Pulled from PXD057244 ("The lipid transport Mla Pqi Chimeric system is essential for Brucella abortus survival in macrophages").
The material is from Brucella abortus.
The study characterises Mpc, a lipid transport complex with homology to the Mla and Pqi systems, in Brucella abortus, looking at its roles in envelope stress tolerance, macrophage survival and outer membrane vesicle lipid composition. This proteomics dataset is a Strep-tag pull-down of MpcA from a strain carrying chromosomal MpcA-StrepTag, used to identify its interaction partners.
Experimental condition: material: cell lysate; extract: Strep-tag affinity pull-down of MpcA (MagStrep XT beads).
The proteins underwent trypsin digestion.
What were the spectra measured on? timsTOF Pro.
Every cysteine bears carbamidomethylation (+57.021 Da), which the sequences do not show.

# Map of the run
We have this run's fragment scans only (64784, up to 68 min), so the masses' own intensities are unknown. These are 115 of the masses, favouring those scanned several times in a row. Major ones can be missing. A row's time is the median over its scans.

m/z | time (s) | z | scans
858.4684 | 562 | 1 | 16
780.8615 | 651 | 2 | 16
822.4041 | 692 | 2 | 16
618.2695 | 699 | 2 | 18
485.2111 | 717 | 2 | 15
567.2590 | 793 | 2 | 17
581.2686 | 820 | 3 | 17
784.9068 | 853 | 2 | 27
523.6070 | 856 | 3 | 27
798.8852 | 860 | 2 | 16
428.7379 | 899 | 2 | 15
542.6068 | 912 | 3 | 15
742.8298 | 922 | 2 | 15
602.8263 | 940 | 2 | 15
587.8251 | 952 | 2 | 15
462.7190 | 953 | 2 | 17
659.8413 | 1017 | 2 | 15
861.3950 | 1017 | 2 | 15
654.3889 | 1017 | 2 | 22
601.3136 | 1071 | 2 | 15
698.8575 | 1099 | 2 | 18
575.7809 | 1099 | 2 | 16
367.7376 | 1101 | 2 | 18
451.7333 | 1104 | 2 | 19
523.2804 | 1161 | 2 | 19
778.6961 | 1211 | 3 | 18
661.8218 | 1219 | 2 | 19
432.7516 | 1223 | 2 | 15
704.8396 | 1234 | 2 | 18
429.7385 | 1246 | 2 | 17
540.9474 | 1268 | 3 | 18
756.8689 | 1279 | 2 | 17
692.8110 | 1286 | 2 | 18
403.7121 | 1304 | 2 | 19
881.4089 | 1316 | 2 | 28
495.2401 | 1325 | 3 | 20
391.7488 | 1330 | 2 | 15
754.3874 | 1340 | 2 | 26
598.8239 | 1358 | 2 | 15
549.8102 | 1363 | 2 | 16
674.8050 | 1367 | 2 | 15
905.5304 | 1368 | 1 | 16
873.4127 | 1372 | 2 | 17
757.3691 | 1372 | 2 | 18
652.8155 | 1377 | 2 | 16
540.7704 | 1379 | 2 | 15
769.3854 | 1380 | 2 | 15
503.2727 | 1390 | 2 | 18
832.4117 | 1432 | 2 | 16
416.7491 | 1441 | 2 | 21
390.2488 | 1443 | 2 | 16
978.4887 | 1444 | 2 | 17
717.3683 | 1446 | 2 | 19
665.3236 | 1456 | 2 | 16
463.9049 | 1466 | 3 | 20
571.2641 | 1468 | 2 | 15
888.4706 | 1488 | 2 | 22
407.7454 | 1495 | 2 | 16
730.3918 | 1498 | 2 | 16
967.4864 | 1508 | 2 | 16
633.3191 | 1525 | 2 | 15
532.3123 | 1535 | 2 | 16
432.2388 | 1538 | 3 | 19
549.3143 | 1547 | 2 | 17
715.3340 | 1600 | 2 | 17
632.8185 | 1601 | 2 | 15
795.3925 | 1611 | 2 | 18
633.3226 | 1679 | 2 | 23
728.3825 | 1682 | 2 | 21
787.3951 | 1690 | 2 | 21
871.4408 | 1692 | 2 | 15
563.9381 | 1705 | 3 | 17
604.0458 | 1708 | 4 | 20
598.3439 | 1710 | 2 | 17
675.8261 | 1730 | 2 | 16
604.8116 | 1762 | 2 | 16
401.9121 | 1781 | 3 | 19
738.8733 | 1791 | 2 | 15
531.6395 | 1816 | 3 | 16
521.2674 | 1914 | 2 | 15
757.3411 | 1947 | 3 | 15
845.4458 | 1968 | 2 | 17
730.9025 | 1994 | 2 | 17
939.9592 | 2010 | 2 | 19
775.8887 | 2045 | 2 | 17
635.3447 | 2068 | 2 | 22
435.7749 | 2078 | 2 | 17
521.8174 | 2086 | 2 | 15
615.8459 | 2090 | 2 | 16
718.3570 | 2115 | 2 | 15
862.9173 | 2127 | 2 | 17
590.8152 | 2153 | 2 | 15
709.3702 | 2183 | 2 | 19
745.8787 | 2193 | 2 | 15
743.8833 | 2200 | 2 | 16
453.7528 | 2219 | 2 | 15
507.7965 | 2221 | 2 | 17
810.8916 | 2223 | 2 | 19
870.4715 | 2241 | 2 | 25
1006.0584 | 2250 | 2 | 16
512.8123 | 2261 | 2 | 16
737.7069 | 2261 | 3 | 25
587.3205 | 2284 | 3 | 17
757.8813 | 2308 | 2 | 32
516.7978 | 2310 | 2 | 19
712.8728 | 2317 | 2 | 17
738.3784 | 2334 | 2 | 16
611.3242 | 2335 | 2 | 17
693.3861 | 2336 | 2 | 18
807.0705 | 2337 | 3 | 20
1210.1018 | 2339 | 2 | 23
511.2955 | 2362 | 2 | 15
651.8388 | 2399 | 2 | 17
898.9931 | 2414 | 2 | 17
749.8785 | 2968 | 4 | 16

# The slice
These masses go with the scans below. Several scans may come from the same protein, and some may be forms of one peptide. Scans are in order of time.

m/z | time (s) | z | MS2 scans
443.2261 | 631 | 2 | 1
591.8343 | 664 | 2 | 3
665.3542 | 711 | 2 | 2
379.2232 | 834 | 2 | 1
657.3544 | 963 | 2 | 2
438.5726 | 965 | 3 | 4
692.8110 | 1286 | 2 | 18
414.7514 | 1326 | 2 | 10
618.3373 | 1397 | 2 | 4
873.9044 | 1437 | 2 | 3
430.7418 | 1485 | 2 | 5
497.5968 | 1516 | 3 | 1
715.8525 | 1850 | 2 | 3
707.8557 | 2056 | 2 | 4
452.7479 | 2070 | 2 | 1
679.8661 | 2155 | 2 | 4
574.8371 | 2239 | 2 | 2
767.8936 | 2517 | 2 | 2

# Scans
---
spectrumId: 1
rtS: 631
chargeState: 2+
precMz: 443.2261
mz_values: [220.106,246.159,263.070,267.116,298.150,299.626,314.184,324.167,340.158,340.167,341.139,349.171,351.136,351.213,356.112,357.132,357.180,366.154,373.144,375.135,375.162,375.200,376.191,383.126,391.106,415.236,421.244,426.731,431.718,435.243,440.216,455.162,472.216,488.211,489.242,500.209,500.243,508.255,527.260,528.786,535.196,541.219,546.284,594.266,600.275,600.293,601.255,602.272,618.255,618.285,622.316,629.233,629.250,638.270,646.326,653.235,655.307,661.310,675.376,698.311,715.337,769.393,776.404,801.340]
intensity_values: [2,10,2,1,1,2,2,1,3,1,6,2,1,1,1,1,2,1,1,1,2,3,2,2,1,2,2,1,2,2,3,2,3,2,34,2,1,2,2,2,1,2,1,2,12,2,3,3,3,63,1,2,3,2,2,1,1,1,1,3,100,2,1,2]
Proposed peptide: GIPENEAR
Estimated probability: 99%
Interpreted peaks: 246.159 y2, 349.171 y6-H2O²⁺, 375.200 y3, 472.216 y4-NH3, 489.242 y4, 600.275 y5-H2O, 601.255 y5-NH3, 618.285 y5, 698.311 y6-NH3, 715.337 y6

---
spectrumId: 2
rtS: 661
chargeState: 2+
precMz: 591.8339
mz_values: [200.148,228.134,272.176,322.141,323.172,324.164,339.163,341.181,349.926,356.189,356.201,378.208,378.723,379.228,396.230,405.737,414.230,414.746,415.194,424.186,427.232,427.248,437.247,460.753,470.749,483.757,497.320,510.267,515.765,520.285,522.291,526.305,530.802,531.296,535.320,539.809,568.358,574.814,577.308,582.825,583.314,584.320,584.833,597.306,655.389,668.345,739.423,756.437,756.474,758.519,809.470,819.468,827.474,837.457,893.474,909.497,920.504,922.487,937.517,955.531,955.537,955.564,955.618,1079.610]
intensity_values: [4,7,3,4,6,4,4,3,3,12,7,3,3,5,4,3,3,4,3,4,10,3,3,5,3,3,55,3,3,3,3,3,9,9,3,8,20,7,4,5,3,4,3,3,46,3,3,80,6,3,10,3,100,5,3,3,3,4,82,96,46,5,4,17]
Proposed peptide: NIQATSAPKPR
Estimated probability: 99%
Interpreted peaks: 228.134 b2, 339.163 b3-NH3, 356.189 b3, 378.723 y7²⁺, 427.232 b4, 497.320 y4, 510.267 b5-H2O, 568.358 y5, 582.825 precursor-H2O²⁺, 655.389 y6, 756.437 y7, 809.470 y8-H2O, 827.474 y8, 937.517 y9-H2O, 955.531 y9

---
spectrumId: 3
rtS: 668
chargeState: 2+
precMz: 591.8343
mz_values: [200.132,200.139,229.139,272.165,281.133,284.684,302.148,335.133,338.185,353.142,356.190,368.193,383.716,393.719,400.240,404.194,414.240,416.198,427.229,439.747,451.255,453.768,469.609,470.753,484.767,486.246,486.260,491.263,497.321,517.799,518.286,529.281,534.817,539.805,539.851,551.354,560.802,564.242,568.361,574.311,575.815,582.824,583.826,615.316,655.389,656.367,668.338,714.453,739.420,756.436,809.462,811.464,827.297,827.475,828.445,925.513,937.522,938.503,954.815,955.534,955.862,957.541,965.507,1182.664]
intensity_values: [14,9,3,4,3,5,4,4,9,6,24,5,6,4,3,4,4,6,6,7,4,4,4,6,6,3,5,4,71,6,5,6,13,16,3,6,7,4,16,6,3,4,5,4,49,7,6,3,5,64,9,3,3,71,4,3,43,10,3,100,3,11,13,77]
Same precursor as scan 2 and at about the same time. Recurring here: that scan's b3, b4, y4, y5, y6, y7, y8 and y9.
Proposed peptide: NIQATSAPKPR
Estimated probability: 99%
Interpreted peaks: 200.139 a2, 284.684 y5²⁺, 338.185 b3-H2O, 356.190 b3, 414.240 y8²⁺, 427.229 b4, 497.321 y4, 534.817 y10²⁺, 568.361 y5, 582.824 precursor-H2O²⁺, 615.316 b6, 655.389 y6, 668.338 b7-H2O, 739.420 y7-NH3, 756.436 y7, 809.462 y8-H2O, 827.475 y8, 937.522 y9-H2O, 938.503 y9-NH3, 955.534 y9, 1182.664 precursor

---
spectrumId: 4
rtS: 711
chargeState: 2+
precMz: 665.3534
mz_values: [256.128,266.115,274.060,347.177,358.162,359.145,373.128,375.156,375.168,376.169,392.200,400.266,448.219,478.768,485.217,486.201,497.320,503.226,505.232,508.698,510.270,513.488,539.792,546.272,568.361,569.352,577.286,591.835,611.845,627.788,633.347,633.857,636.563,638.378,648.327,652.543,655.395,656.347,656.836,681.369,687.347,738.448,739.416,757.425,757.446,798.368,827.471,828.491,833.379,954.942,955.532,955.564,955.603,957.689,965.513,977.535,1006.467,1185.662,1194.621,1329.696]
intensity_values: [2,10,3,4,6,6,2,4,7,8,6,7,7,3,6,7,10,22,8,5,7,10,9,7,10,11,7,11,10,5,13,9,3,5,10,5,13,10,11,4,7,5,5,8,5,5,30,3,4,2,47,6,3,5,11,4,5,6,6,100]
Against scan 3, this peptide measures about 147.04 Da heavier. Shared peaks include scan 3's y4, y5, y6, y8 and y9. Moved by the same mass: scan 3's b3 to 503.226 (b4 here).
Proposed peptide: M(ox)NIQATSAPKPR
Estimated probability: 99%
Interpreted peaks: 256.128 int. SAP, 347.177 a3, 375.168 b3, 400.266 y3, 485.217 b4-H2O, 486.201 b4-NH3, 497.320 y4, 503.226 b4, 510.270 b5-CH4SO, 568.361 y5, 591.835 y11²⁺, 633.347 precursor-CH4SO²⁺, 655.395 y6, 656.347 precursor-H2O²⁺, 656.836 precursor-NH3²⁺, 739.416 y7-NH3, 827.471 y8, 833.379 b8, 955.532 y9, 1329.696 precursor

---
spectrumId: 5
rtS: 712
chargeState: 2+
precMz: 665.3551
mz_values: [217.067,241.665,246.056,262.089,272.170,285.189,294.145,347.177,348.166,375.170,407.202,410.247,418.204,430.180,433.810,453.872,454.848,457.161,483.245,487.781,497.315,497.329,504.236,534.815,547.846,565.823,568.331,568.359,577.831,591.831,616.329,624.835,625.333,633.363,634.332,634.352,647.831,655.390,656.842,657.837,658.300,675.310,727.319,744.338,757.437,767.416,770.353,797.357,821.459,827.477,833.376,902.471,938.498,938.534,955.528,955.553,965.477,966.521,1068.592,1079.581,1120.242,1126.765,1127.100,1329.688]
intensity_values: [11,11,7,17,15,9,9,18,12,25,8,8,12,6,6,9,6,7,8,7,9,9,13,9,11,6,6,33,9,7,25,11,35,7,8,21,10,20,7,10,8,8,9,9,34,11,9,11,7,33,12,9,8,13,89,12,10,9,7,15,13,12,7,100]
The same precursor as scan 4 and at about the same time. The peaks in common include that scan's b3, b8, y4, y5, y6, y8, y9 and y11²⁺.
Proposed peptide: M(ox)NIQATSAPKPR
Estimated probability: 99%
Interpreted peaks: 262.089 b2, 272.170 y2, 347.177 a3, 375.170 b3, 497.315 y4, 534.815 y10²⁺, 568.359 y5, 591.831 y11²⁺, 655.390 y6, 656.842 precursor-NH3²⁺, 675.310 b6, 744.338 b7-H2O, 827.477 y8, 833.376 b8, 938.498 y9-NH3, 955.528 y9, 1329.688 precursor

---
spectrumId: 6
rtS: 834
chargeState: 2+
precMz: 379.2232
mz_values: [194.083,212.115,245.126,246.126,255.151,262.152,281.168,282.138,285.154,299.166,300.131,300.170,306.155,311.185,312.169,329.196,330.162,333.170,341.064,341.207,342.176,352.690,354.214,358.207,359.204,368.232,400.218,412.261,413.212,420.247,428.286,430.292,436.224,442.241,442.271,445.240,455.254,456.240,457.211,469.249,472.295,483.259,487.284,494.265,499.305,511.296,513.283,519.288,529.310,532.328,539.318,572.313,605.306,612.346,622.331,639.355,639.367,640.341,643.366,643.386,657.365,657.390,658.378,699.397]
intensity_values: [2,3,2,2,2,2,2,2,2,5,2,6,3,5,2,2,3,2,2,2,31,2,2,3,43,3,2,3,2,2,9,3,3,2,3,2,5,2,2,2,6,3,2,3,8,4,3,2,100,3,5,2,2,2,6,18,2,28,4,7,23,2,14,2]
Proposed peptide: VQGLPSR with an M+1 precursor
Estimated probability: 99%
Interpreted peaks: 245.126 y2-NH3, 262.152 y2, 285.154 b3, 342.176 y3-NH3, 359.204 y3, 455.254 y4-NH3, 472.295 y4, 511.296 y5-H2O, 529.310 y5, 639.355 y6-H2O, 640.341 y6-NH3, 657.365 y6

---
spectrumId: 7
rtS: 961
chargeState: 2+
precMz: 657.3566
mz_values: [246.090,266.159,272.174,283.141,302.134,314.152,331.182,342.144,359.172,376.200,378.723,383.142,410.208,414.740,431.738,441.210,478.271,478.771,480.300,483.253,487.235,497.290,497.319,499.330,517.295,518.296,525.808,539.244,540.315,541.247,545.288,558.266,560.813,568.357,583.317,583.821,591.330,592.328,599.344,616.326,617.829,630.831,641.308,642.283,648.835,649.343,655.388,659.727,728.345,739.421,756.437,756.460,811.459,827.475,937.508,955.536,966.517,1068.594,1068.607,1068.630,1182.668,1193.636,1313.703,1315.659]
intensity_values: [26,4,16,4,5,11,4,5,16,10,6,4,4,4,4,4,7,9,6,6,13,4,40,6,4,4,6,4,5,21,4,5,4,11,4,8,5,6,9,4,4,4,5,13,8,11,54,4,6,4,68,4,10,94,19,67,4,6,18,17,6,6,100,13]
Against scan 4, the neutral mass is about 15.99 Da lighter. The peaks in common include that scan's y4, y5, y6, y8 and y9. Shifted by that mass: that scan's b3 to 359.172, b4 to 487.235.
Proposed peptide: MNIQATSAPKPR
Estimated probability: 99%
Interpreted peaks: 246.090 b2, 272.174 y2, 331.182 a3, 342.144 b3-NH3, 359.172 b3, 378.723 y7²⁺, 478.271 y9²⁺, 480.300 y4-NH3, 487.235 b4, 497.319 y4, 525.808 y10-H2O²⁺, 541.247 b5-NH3, 558.266 b5, 568.357 y5, 583.317 y11-NH3²⁺, 641.308 b6-H2O, 642.283 b6-NH3, 648.835 precursor-NH3²⁺, 649.343 precursor-NH3²⁺+i, 655.388 y6, 728.345 b7-H2O, 739.421 y7-NH3, 756.437 y7, 827.475 y8, 937.508 y9-H2O, 955.536 y9, 1068.607 y10, 1182.668 y11, 1313.703 precursor

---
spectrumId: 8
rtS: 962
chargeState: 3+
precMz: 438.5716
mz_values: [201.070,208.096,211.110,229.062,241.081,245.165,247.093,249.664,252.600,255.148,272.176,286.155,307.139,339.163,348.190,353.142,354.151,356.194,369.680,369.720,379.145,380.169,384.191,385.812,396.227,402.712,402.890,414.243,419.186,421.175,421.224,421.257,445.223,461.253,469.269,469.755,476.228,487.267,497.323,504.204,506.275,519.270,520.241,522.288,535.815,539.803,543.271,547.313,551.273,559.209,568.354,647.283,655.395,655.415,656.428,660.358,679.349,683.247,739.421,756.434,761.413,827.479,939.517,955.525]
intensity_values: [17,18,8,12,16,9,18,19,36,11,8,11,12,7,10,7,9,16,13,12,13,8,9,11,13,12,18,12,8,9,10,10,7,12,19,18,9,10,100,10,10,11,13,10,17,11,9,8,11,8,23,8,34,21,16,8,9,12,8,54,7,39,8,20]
Same neutral mass as scan 7, in a different charge state and at about the same time. Recurring here: that scan's y2, y4, y5, y6, y7, y8 and y9.
Proposed peptide: MNIQATSAPKPR
Estimated probability: 99%
Interpreted peaks: 229.062 b2-NH3, 255.148 y2-NH3, 272.176 y2, 356.194 int. NIQ, 369.720 y7-H2O²⁺, 414.243 y8²⁺, 469.269 y9-H2O²⁺, 469.755 y9-NH3²⁺, 497.323 y4, 568.354 y5, 655.395 y6, 739.421 y7-NH3, 756.434 y7, 827.479 y8, 955.525 y9

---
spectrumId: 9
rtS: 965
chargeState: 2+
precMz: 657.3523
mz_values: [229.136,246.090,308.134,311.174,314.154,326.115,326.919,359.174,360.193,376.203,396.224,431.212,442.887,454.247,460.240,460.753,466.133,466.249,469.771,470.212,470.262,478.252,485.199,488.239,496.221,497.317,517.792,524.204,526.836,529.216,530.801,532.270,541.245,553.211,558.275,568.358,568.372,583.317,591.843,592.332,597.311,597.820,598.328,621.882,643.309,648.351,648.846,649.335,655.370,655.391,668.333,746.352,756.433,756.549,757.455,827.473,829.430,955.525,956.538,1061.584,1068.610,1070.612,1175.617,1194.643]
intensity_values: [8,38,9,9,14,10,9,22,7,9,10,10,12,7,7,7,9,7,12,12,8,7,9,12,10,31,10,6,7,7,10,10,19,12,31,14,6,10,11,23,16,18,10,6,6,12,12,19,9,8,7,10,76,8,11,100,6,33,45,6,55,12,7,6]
The same neutral mass as scan 8, in a different charge state and at about the same time. The peaks in common include that scan's y4, y5, y6, y7, y8 and y9.
Proposed peptide: MNIQATSAPKPR
Estimated probability: 99%
Interpreted peaks: 246.090 b2, 359.174 b3, 470.212 b4-NH3, 497.317 y4, 541.245 b5-NH3, 558.275 b5, 568.358 y5, 583.317 y11-NH3²⁺, 591.843 y11²⁺, 648.351 precursor-H2O²⁺, 648.846 precursor-NH3²⁺, 655.391 y6, 746.352 b7, 756.433 y7, 827.473 y8, 955.525 y9, 1068.610 y10

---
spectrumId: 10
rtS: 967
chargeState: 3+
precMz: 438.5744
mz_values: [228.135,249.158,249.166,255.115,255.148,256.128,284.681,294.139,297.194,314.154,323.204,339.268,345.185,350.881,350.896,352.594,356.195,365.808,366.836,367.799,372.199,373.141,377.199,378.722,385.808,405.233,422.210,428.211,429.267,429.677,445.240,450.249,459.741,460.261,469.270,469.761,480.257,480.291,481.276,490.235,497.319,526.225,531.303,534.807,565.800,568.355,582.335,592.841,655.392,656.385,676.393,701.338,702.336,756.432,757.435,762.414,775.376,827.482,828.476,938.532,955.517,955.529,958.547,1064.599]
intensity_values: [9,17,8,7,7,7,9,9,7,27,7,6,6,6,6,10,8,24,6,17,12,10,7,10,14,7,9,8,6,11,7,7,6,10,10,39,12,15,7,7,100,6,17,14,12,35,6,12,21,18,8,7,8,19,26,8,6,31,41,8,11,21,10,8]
The same neutral mass as scan 7, at another charge and at about the same time. The peaks in common include scan 7's y4, y5, y6, y7, y7²⁺, y8 and y9.
Proposed peptide: MNIQATSAPKPR
Estimated probability: 99%
Interpreted peaks: 249.166 y4²⁺, 255.148 y2-NH3, 256.128 int. SAP, 284.681 y5²⁺, 297.194 int. APK, 323.204 int. PKP, 378.722 y7²⁺, 405.233 y8-H2O²⁺, 469.270 y9-H2O²⁺, 469.761 y9-NH3²⁺, 480.291 y4-NH3, 497.319 y4, 534.807 y10²⁺, 568.355 y5, 655.392 y6, 756.432 y7, 827.482 y8, 955.529 y9

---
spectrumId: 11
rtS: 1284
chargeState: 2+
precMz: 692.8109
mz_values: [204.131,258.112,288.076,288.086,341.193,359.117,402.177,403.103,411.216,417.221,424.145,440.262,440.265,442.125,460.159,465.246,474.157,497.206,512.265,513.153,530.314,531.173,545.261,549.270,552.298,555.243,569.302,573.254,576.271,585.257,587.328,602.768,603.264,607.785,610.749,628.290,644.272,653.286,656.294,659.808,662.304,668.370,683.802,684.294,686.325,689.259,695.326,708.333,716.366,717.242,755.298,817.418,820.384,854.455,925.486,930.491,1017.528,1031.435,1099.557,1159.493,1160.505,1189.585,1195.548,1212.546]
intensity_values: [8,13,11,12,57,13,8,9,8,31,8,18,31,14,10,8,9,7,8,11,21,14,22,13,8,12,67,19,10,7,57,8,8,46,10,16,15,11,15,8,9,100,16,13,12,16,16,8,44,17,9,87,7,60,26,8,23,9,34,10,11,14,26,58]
Proposed peptide: not identified

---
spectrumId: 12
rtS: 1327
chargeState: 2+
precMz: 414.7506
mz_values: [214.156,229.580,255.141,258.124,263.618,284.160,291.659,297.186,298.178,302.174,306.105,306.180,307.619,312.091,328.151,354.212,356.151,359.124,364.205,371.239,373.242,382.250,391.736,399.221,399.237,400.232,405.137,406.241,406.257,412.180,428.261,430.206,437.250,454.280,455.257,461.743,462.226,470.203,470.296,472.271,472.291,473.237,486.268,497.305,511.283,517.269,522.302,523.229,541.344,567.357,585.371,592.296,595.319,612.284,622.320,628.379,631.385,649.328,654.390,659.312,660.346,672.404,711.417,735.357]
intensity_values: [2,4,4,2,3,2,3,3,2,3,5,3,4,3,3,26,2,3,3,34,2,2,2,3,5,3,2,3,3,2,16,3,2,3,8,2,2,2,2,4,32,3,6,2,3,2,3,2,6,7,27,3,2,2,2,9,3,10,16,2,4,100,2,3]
Proposed peptide: GVSLTPVR
Estimated probability: 99%
Interpreted peaks: 284.160 int. SLT-H2O, 298.178 int. TPV, 302.174 int. SLT, 354.212 y3-NH3, 371.239 y3, 399.221 int. SLTP, 406.241 precursor-NH3²⁺, 454.280 y4-H2O, 455.257 y4-NH3, 472.291 y4, 567.357 y5-H2O, 585.371 y5, 654.390 b7, 672.404 y6

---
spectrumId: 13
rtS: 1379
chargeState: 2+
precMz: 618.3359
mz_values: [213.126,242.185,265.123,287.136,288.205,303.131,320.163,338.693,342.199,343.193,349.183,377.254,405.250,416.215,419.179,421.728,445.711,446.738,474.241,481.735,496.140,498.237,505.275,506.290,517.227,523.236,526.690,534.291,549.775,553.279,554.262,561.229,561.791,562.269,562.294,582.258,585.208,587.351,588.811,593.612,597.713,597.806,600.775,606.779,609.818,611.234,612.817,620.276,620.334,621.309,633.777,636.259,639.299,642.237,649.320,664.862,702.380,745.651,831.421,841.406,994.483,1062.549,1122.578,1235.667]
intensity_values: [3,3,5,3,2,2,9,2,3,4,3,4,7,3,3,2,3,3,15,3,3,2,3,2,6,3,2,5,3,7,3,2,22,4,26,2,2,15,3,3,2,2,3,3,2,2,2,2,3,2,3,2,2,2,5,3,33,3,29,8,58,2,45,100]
Proposed peptide: no confident match

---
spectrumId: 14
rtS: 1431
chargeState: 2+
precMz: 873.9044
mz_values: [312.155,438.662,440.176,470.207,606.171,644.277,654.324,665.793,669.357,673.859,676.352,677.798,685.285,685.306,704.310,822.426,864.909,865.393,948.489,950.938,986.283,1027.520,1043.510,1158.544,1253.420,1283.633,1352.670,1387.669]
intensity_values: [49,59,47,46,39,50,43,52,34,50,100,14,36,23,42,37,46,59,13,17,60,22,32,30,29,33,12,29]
Proposed peptide: no reliable match

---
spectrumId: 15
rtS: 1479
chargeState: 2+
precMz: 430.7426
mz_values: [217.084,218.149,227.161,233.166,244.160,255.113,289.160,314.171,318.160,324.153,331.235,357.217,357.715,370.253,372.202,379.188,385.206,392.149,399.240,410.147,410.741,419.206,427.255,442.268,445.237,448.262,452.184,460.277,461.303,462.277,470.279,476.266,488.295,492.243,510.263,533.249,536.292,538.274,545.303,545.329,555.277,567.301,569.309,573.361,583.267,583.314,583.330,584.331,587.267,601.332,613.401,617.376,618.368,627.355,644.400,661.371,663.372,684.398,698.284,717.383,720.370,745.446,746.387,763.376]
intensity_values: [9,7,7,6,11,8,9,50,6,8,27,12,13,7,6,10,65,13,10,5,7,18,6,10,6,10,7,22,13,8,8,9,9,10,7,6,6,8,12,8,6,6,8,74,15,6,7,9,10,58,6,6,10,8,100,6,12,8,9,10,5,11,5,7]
Proposed peptide: DTALEALK
Estimated probability: 99%
Interpreted peaks: 217.084 b2, 314.171 int. ALE, 331.235 y3, 385.206 int. ALEA, 427.255 int. LEAL, 442.268 y4-H2O, 460.277 y4, 573.361 y5, 583.267 b6-H2O, 644.400 y6, 745.446 y7

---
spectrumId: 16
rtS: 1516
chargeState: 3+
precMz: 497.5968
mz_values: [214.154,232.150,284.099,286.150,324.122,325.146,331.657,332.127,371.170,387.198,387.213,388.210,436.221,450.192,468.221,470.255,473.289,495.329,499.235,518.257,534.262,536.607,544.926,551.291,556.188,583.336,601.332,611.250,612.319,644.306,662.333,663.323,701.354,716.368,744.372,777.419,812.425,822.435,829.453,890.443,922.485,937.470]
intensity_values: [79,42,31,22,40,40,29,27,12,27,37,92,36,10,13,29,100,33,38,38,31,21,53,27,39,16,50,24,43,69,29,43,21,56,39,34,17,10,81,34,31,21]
Proposed peptide: M(ox)VLTSNLRVNGDR
Estimated probability: 60%
Interpreted peaks: 601.332 b11²⁺, 644.306 b6-H2O, 716.368 y6, 812.425 y7-NH3, 829.453 y7

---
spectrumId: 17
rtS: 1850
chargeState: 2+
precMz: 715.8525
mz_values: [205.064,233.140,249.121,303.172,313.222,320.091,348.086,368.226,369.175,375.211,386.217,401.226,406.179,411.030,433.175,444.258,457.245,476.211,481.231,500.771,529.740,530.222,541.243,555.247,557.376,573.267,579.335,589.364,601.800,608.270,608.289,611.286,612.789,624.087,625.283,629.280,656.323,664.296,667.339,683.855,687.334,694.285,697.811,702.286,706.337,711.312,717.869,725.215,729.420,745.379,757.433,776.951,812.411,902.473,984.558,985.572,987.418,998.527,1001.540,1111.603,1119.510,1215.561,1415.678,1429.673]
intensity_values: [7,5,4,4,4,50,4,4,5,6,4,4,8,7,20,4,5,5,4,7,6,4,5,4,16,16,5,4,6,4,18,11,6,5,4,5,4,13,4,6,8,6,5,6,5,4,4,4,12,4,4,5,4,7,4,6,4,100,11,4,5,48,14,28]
Proposed peptide: M(ox)GDLPGN(deam)GDVVIAR
Estimated probability: 75%
Interpreted peaks: 205.064 b2, 320.091 b3, 369.175 b4-CH4SO, 433.175 b4, 557.376 y5, 683.855 precursor-CH4SO²⁺, 729.420 y7, 998.527 y10, 1111.603 y11

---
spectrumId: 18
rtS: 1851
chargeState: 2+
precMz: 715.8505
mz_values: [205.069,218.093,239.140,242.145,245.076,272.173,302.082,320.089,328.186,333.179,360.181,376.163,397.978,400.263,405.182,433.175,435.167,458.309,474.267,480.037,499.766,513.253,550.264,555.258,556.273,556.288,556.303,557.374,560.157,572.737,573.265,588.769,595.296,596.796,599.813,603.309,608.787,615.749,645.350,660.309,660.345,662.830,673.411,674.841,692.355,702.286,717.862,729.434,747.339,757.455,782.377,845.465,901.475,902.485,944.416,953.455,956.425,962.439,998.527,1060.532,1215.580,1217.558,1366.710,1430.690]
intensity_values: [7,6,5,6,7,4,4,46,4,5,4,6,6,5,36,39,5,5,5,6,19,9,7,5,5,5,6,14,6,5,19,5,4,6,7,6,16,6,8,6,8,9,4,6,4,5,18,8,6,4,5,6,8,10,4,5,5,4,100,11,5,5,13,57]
Proposed peptide: M(ox)GDLPGN(deam)GDVVIAR
Estimated probability: 80%
Interpreted peaks: 302.082 b3-H2O, 320.089 b3, 405.182 a4, 433.175 b4, 458.309 y4, 499.766 y10²⁺, 556.303 y11²⁺, 557.374 y5, 702.286 b7, 729.434 y7, 901.475 y9, 998.527 y10, 1430.690 precursor

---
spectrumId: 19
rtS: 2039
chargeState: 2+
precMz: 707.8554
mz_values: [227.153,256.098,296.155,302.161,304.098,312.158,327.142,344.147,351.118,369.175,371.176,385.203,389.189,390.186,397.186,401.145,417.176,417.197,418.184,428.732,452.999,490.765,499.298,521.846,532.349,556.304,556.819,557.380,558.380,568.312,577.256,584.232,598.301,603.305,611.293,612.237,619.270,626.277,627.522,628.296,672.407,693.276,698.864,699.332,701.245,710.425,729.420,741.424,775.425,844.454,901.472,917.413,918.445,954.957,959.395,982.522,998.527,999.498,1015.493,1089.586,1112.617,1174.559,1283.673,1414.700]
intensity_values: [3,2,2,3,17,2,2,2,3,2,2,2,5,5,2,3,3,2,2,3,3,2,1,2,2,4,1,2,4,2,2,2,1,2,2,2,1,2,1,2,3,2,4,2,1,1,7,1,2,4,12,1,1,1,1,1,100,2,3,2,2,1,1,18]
Proposed peptide: MGDLPGN(deam)GDVVIAR
Estimated probability: 99%
Interpreted peaks: 304.098 b3, 389.189 a4, 417.176 b4, 490.765 y10-H2O²⁺, 556.304 y11²⁺, 557.380 y5, 672.407 y6, 699.332 precursor-NH3²⁺, 729.420 y7, 844.454 y8, 901.472 y9, 998.527 y10, 1283.673 y13, 1414.700 precursor

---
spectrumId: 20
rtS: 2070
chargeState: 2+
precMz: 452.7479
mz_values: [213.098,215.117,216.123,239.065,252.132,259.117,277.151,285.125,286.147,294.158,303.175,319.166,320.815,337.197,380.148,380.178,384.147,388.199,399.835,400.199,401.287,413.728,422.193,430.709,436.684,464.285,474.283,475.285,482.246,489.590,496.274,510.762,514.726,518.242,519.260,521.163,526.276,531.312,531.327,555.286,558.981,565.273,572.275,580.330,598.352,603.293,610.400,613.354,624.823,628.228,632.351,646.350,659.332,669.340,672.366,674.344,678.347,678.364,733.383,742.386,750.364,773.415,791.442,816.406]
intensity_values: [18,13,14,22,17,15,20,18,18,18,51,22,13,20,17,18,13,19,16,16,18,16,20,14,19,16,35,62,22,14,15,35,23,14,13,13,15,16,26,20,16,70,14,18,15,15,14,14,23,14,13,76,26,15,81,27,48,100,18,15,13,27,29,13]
Proposed peptide: no peptide assigned

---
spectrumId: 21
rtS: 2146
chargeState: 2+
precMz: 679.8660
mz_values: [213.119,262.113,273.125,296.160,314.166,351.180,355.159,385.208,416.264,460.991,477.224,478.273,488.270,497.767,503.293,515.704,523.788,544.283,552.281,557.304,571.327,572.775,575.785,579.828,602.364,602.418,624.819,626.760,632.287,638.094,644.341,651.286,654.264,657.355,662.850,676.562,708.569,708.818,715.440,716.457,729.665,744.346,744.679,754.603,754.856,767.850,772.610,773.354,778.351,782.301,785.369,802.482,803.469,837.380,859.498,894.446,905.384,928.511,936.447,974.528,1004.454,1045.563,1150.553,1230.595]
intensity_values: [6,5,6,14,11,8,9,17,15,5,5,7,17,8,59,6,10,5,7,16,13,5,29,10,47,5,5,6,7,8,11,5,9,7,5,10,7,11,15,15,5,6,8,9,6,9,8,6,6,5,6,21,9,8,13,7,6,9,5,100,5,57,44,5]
Proposed peptide: EALADGSLVSQLR
Estimated probability: 99%
Interpreted peaks: 296.160 b3-H2O, 314.166 b3, 385.208 b4, 416.264 y3, 503.293 y4, 579.828 y11²⁺, 602.364 y5, 715.440 y6, 802.482 y7, 859.498 y8, 974.528 y9, 1045.563 y10

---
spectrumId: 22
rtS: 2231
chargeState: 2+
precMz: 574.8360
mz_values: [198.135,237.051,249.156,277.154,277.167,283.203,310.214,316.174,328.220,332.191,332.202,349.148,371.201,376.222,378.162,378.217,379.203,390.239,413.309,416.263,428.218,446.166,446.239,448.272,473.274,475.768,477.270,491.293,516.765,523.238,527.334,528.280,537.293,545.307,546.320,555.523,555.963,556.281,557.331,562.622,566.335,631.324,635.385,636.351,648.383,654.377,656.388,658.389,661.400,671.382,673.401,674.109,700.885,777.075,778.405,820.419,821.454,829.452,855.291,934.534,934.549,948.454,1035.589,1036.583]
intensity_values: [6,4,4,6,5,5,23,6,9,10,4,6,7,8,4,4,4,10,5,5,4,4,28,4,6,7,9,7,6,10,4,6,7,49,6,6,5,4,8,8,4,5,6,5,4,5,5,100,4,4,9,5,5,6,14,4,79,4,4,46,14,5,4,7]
Proposed peptide: LTLYIVNAGGK
Estimated probability: 99%
Interpreted peaks: 277.154 int. LY, 310.214 b3-H2O, 328.220 b3, 332.191 y4, 376.222 int. YIV, 390.239 int. LYI, 446.239 y5, 473.274 b4-H2O, 491.293 b4, 528.280 y6-NH3, 545.307 y6, 658.389 y7, 821.454 y8, 934.534 y9, 1035.589 y10

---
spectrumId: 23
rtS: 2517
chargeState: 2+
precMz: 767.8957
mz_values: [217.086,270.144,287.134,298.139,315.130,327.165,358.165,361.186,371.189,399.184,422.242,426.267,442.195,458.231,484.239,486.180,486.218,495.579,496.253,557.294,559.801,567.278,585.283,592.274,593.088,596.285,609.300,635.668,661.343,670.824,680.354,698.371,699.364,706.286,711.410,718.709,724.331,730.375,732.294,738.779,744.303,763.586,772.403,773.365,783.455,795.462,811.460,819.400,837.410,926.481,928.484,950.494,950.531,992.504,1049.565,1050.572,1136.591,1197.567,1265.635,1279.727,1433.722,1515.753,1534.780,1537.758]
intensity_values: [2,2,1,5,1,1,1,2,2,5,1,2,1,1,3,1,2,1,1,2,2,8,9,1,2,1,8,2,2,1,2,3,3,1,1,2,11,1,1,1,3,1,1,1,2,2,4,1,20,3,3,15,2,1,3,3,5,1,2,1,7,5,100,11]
Proposed peptide: TPAESVLIDSFAER
Estimated probability: 99%
Interpreted peaks: 270.144 b3, 287.134 y2-NH3, 298.139 int. PAE, 399.184 b4, 484.239 int. PAESV, 486.218 b5, 557.294 a6, 559.801 y10-H2O²⁺, 567.278 b6-H2O, 585.283 b6, 592.274 y5-NH3, 609.300 y5, 680.354 b7-H2O, 698.371 b7, 724.331 y6, 783.455 a8, 811.460 b8, 819.400 y7-H2O, 837.410 y7, 926.481 b9, 950.494 y8, 1049.565 y9, 1050.572 y9+i, 1136.591 y10, 1265.635 y11, 1433.722 y13, 1534.780 precursor

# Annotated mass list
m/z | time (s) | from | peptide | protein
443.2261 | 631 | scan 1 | GIPENEAR | SUF system FeS cluster assembly SufBD core domain-containing protein (Q57DH8)
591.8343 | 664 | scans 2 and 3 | NIQATSAPKPR | SUF system FeS cluster assembly SufBD core domain-containing protein (Q57DH8)
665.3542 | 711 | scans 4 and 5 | M(ox)NIQATSAPKPR | SUF system FeS cluster assembly SufBD core domain-containing protein (Q57DH8)
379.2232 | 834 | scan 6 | VQGLPSR with an M+1 precursor | SUF system FeS cluster assembly SufBD core domain-containing protein (Q57DH8)
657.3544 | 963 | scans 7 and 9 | MNIQATSAPKPR | SUF system FeS cluster assembly SufBD core domain-containing protein (Q57DH8)
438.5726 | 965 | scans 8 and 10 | MNIQATSAPKPR | SUF system FeS cluster assembly SufBD core domain-containing protein (Q57DH8)
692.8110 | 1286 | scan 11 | unassigned | -
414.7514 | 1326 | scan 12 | GVSLTPVR | SUF system FeS cluster assembly SufBD core domain-containing protein (Q57DH8)
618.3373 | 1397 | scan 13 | unassigned | -
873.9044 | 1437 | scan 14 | unassigned | -
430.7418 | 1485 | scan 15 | DTALEALK | SUF system FeS cluster assembly SufBD core domain-containing protein (Q57DH8)
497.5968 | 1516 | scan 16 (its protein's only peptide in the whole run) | M(ox)VLTSNLRVNGDR (uncertain) | Peptidase M20/M25/M40 (Q2YPF8), if the peptide is right (rests on one peptide)
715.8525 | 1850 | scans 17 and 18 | M(ox)GDLPGN(deam)GDVVIAR (uncertain) | SUF system FeS cluster assembly SufBD core domain-containing protein (Q57DH8), if the peptide is right
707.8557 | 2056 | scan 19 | MGDLPGN(deam)GDVVIAR | SUF system FeS cluster assembly SufBD core domain-containing protein (Q57DH8)
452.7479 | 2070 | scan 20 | unassigned | -
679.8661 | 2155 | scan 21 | EALADGSLVSQLR | SUF system FeS cluster assembly SufBD core domain-containing protein (Q57DH8)
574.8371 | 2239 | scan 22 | LTLYIVNAGGK | SUF system FeS cluster assembly SufBD core domain-containing protein (Q57DH8)
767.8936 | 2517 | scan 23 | TPAESVLIDSFAER | SUF system FeS cluster assembly SufBD core domain-containing protein (Q57DH8)

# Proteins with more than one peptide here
- Scans 1, 2, 3, 4, 5, 6, 7, 8, 9, 10, 12, 15, 19, 21, 22 and 23: 10 peptides of SUF system FeS cluster assembly SufBD core domain-containing protein (BruAb1_0942, Q57DH8). These scans cover residues 1-55, 109-129, 244-254 and 382-389 of its 425 residues. Scans 17 and 18 may belong here too.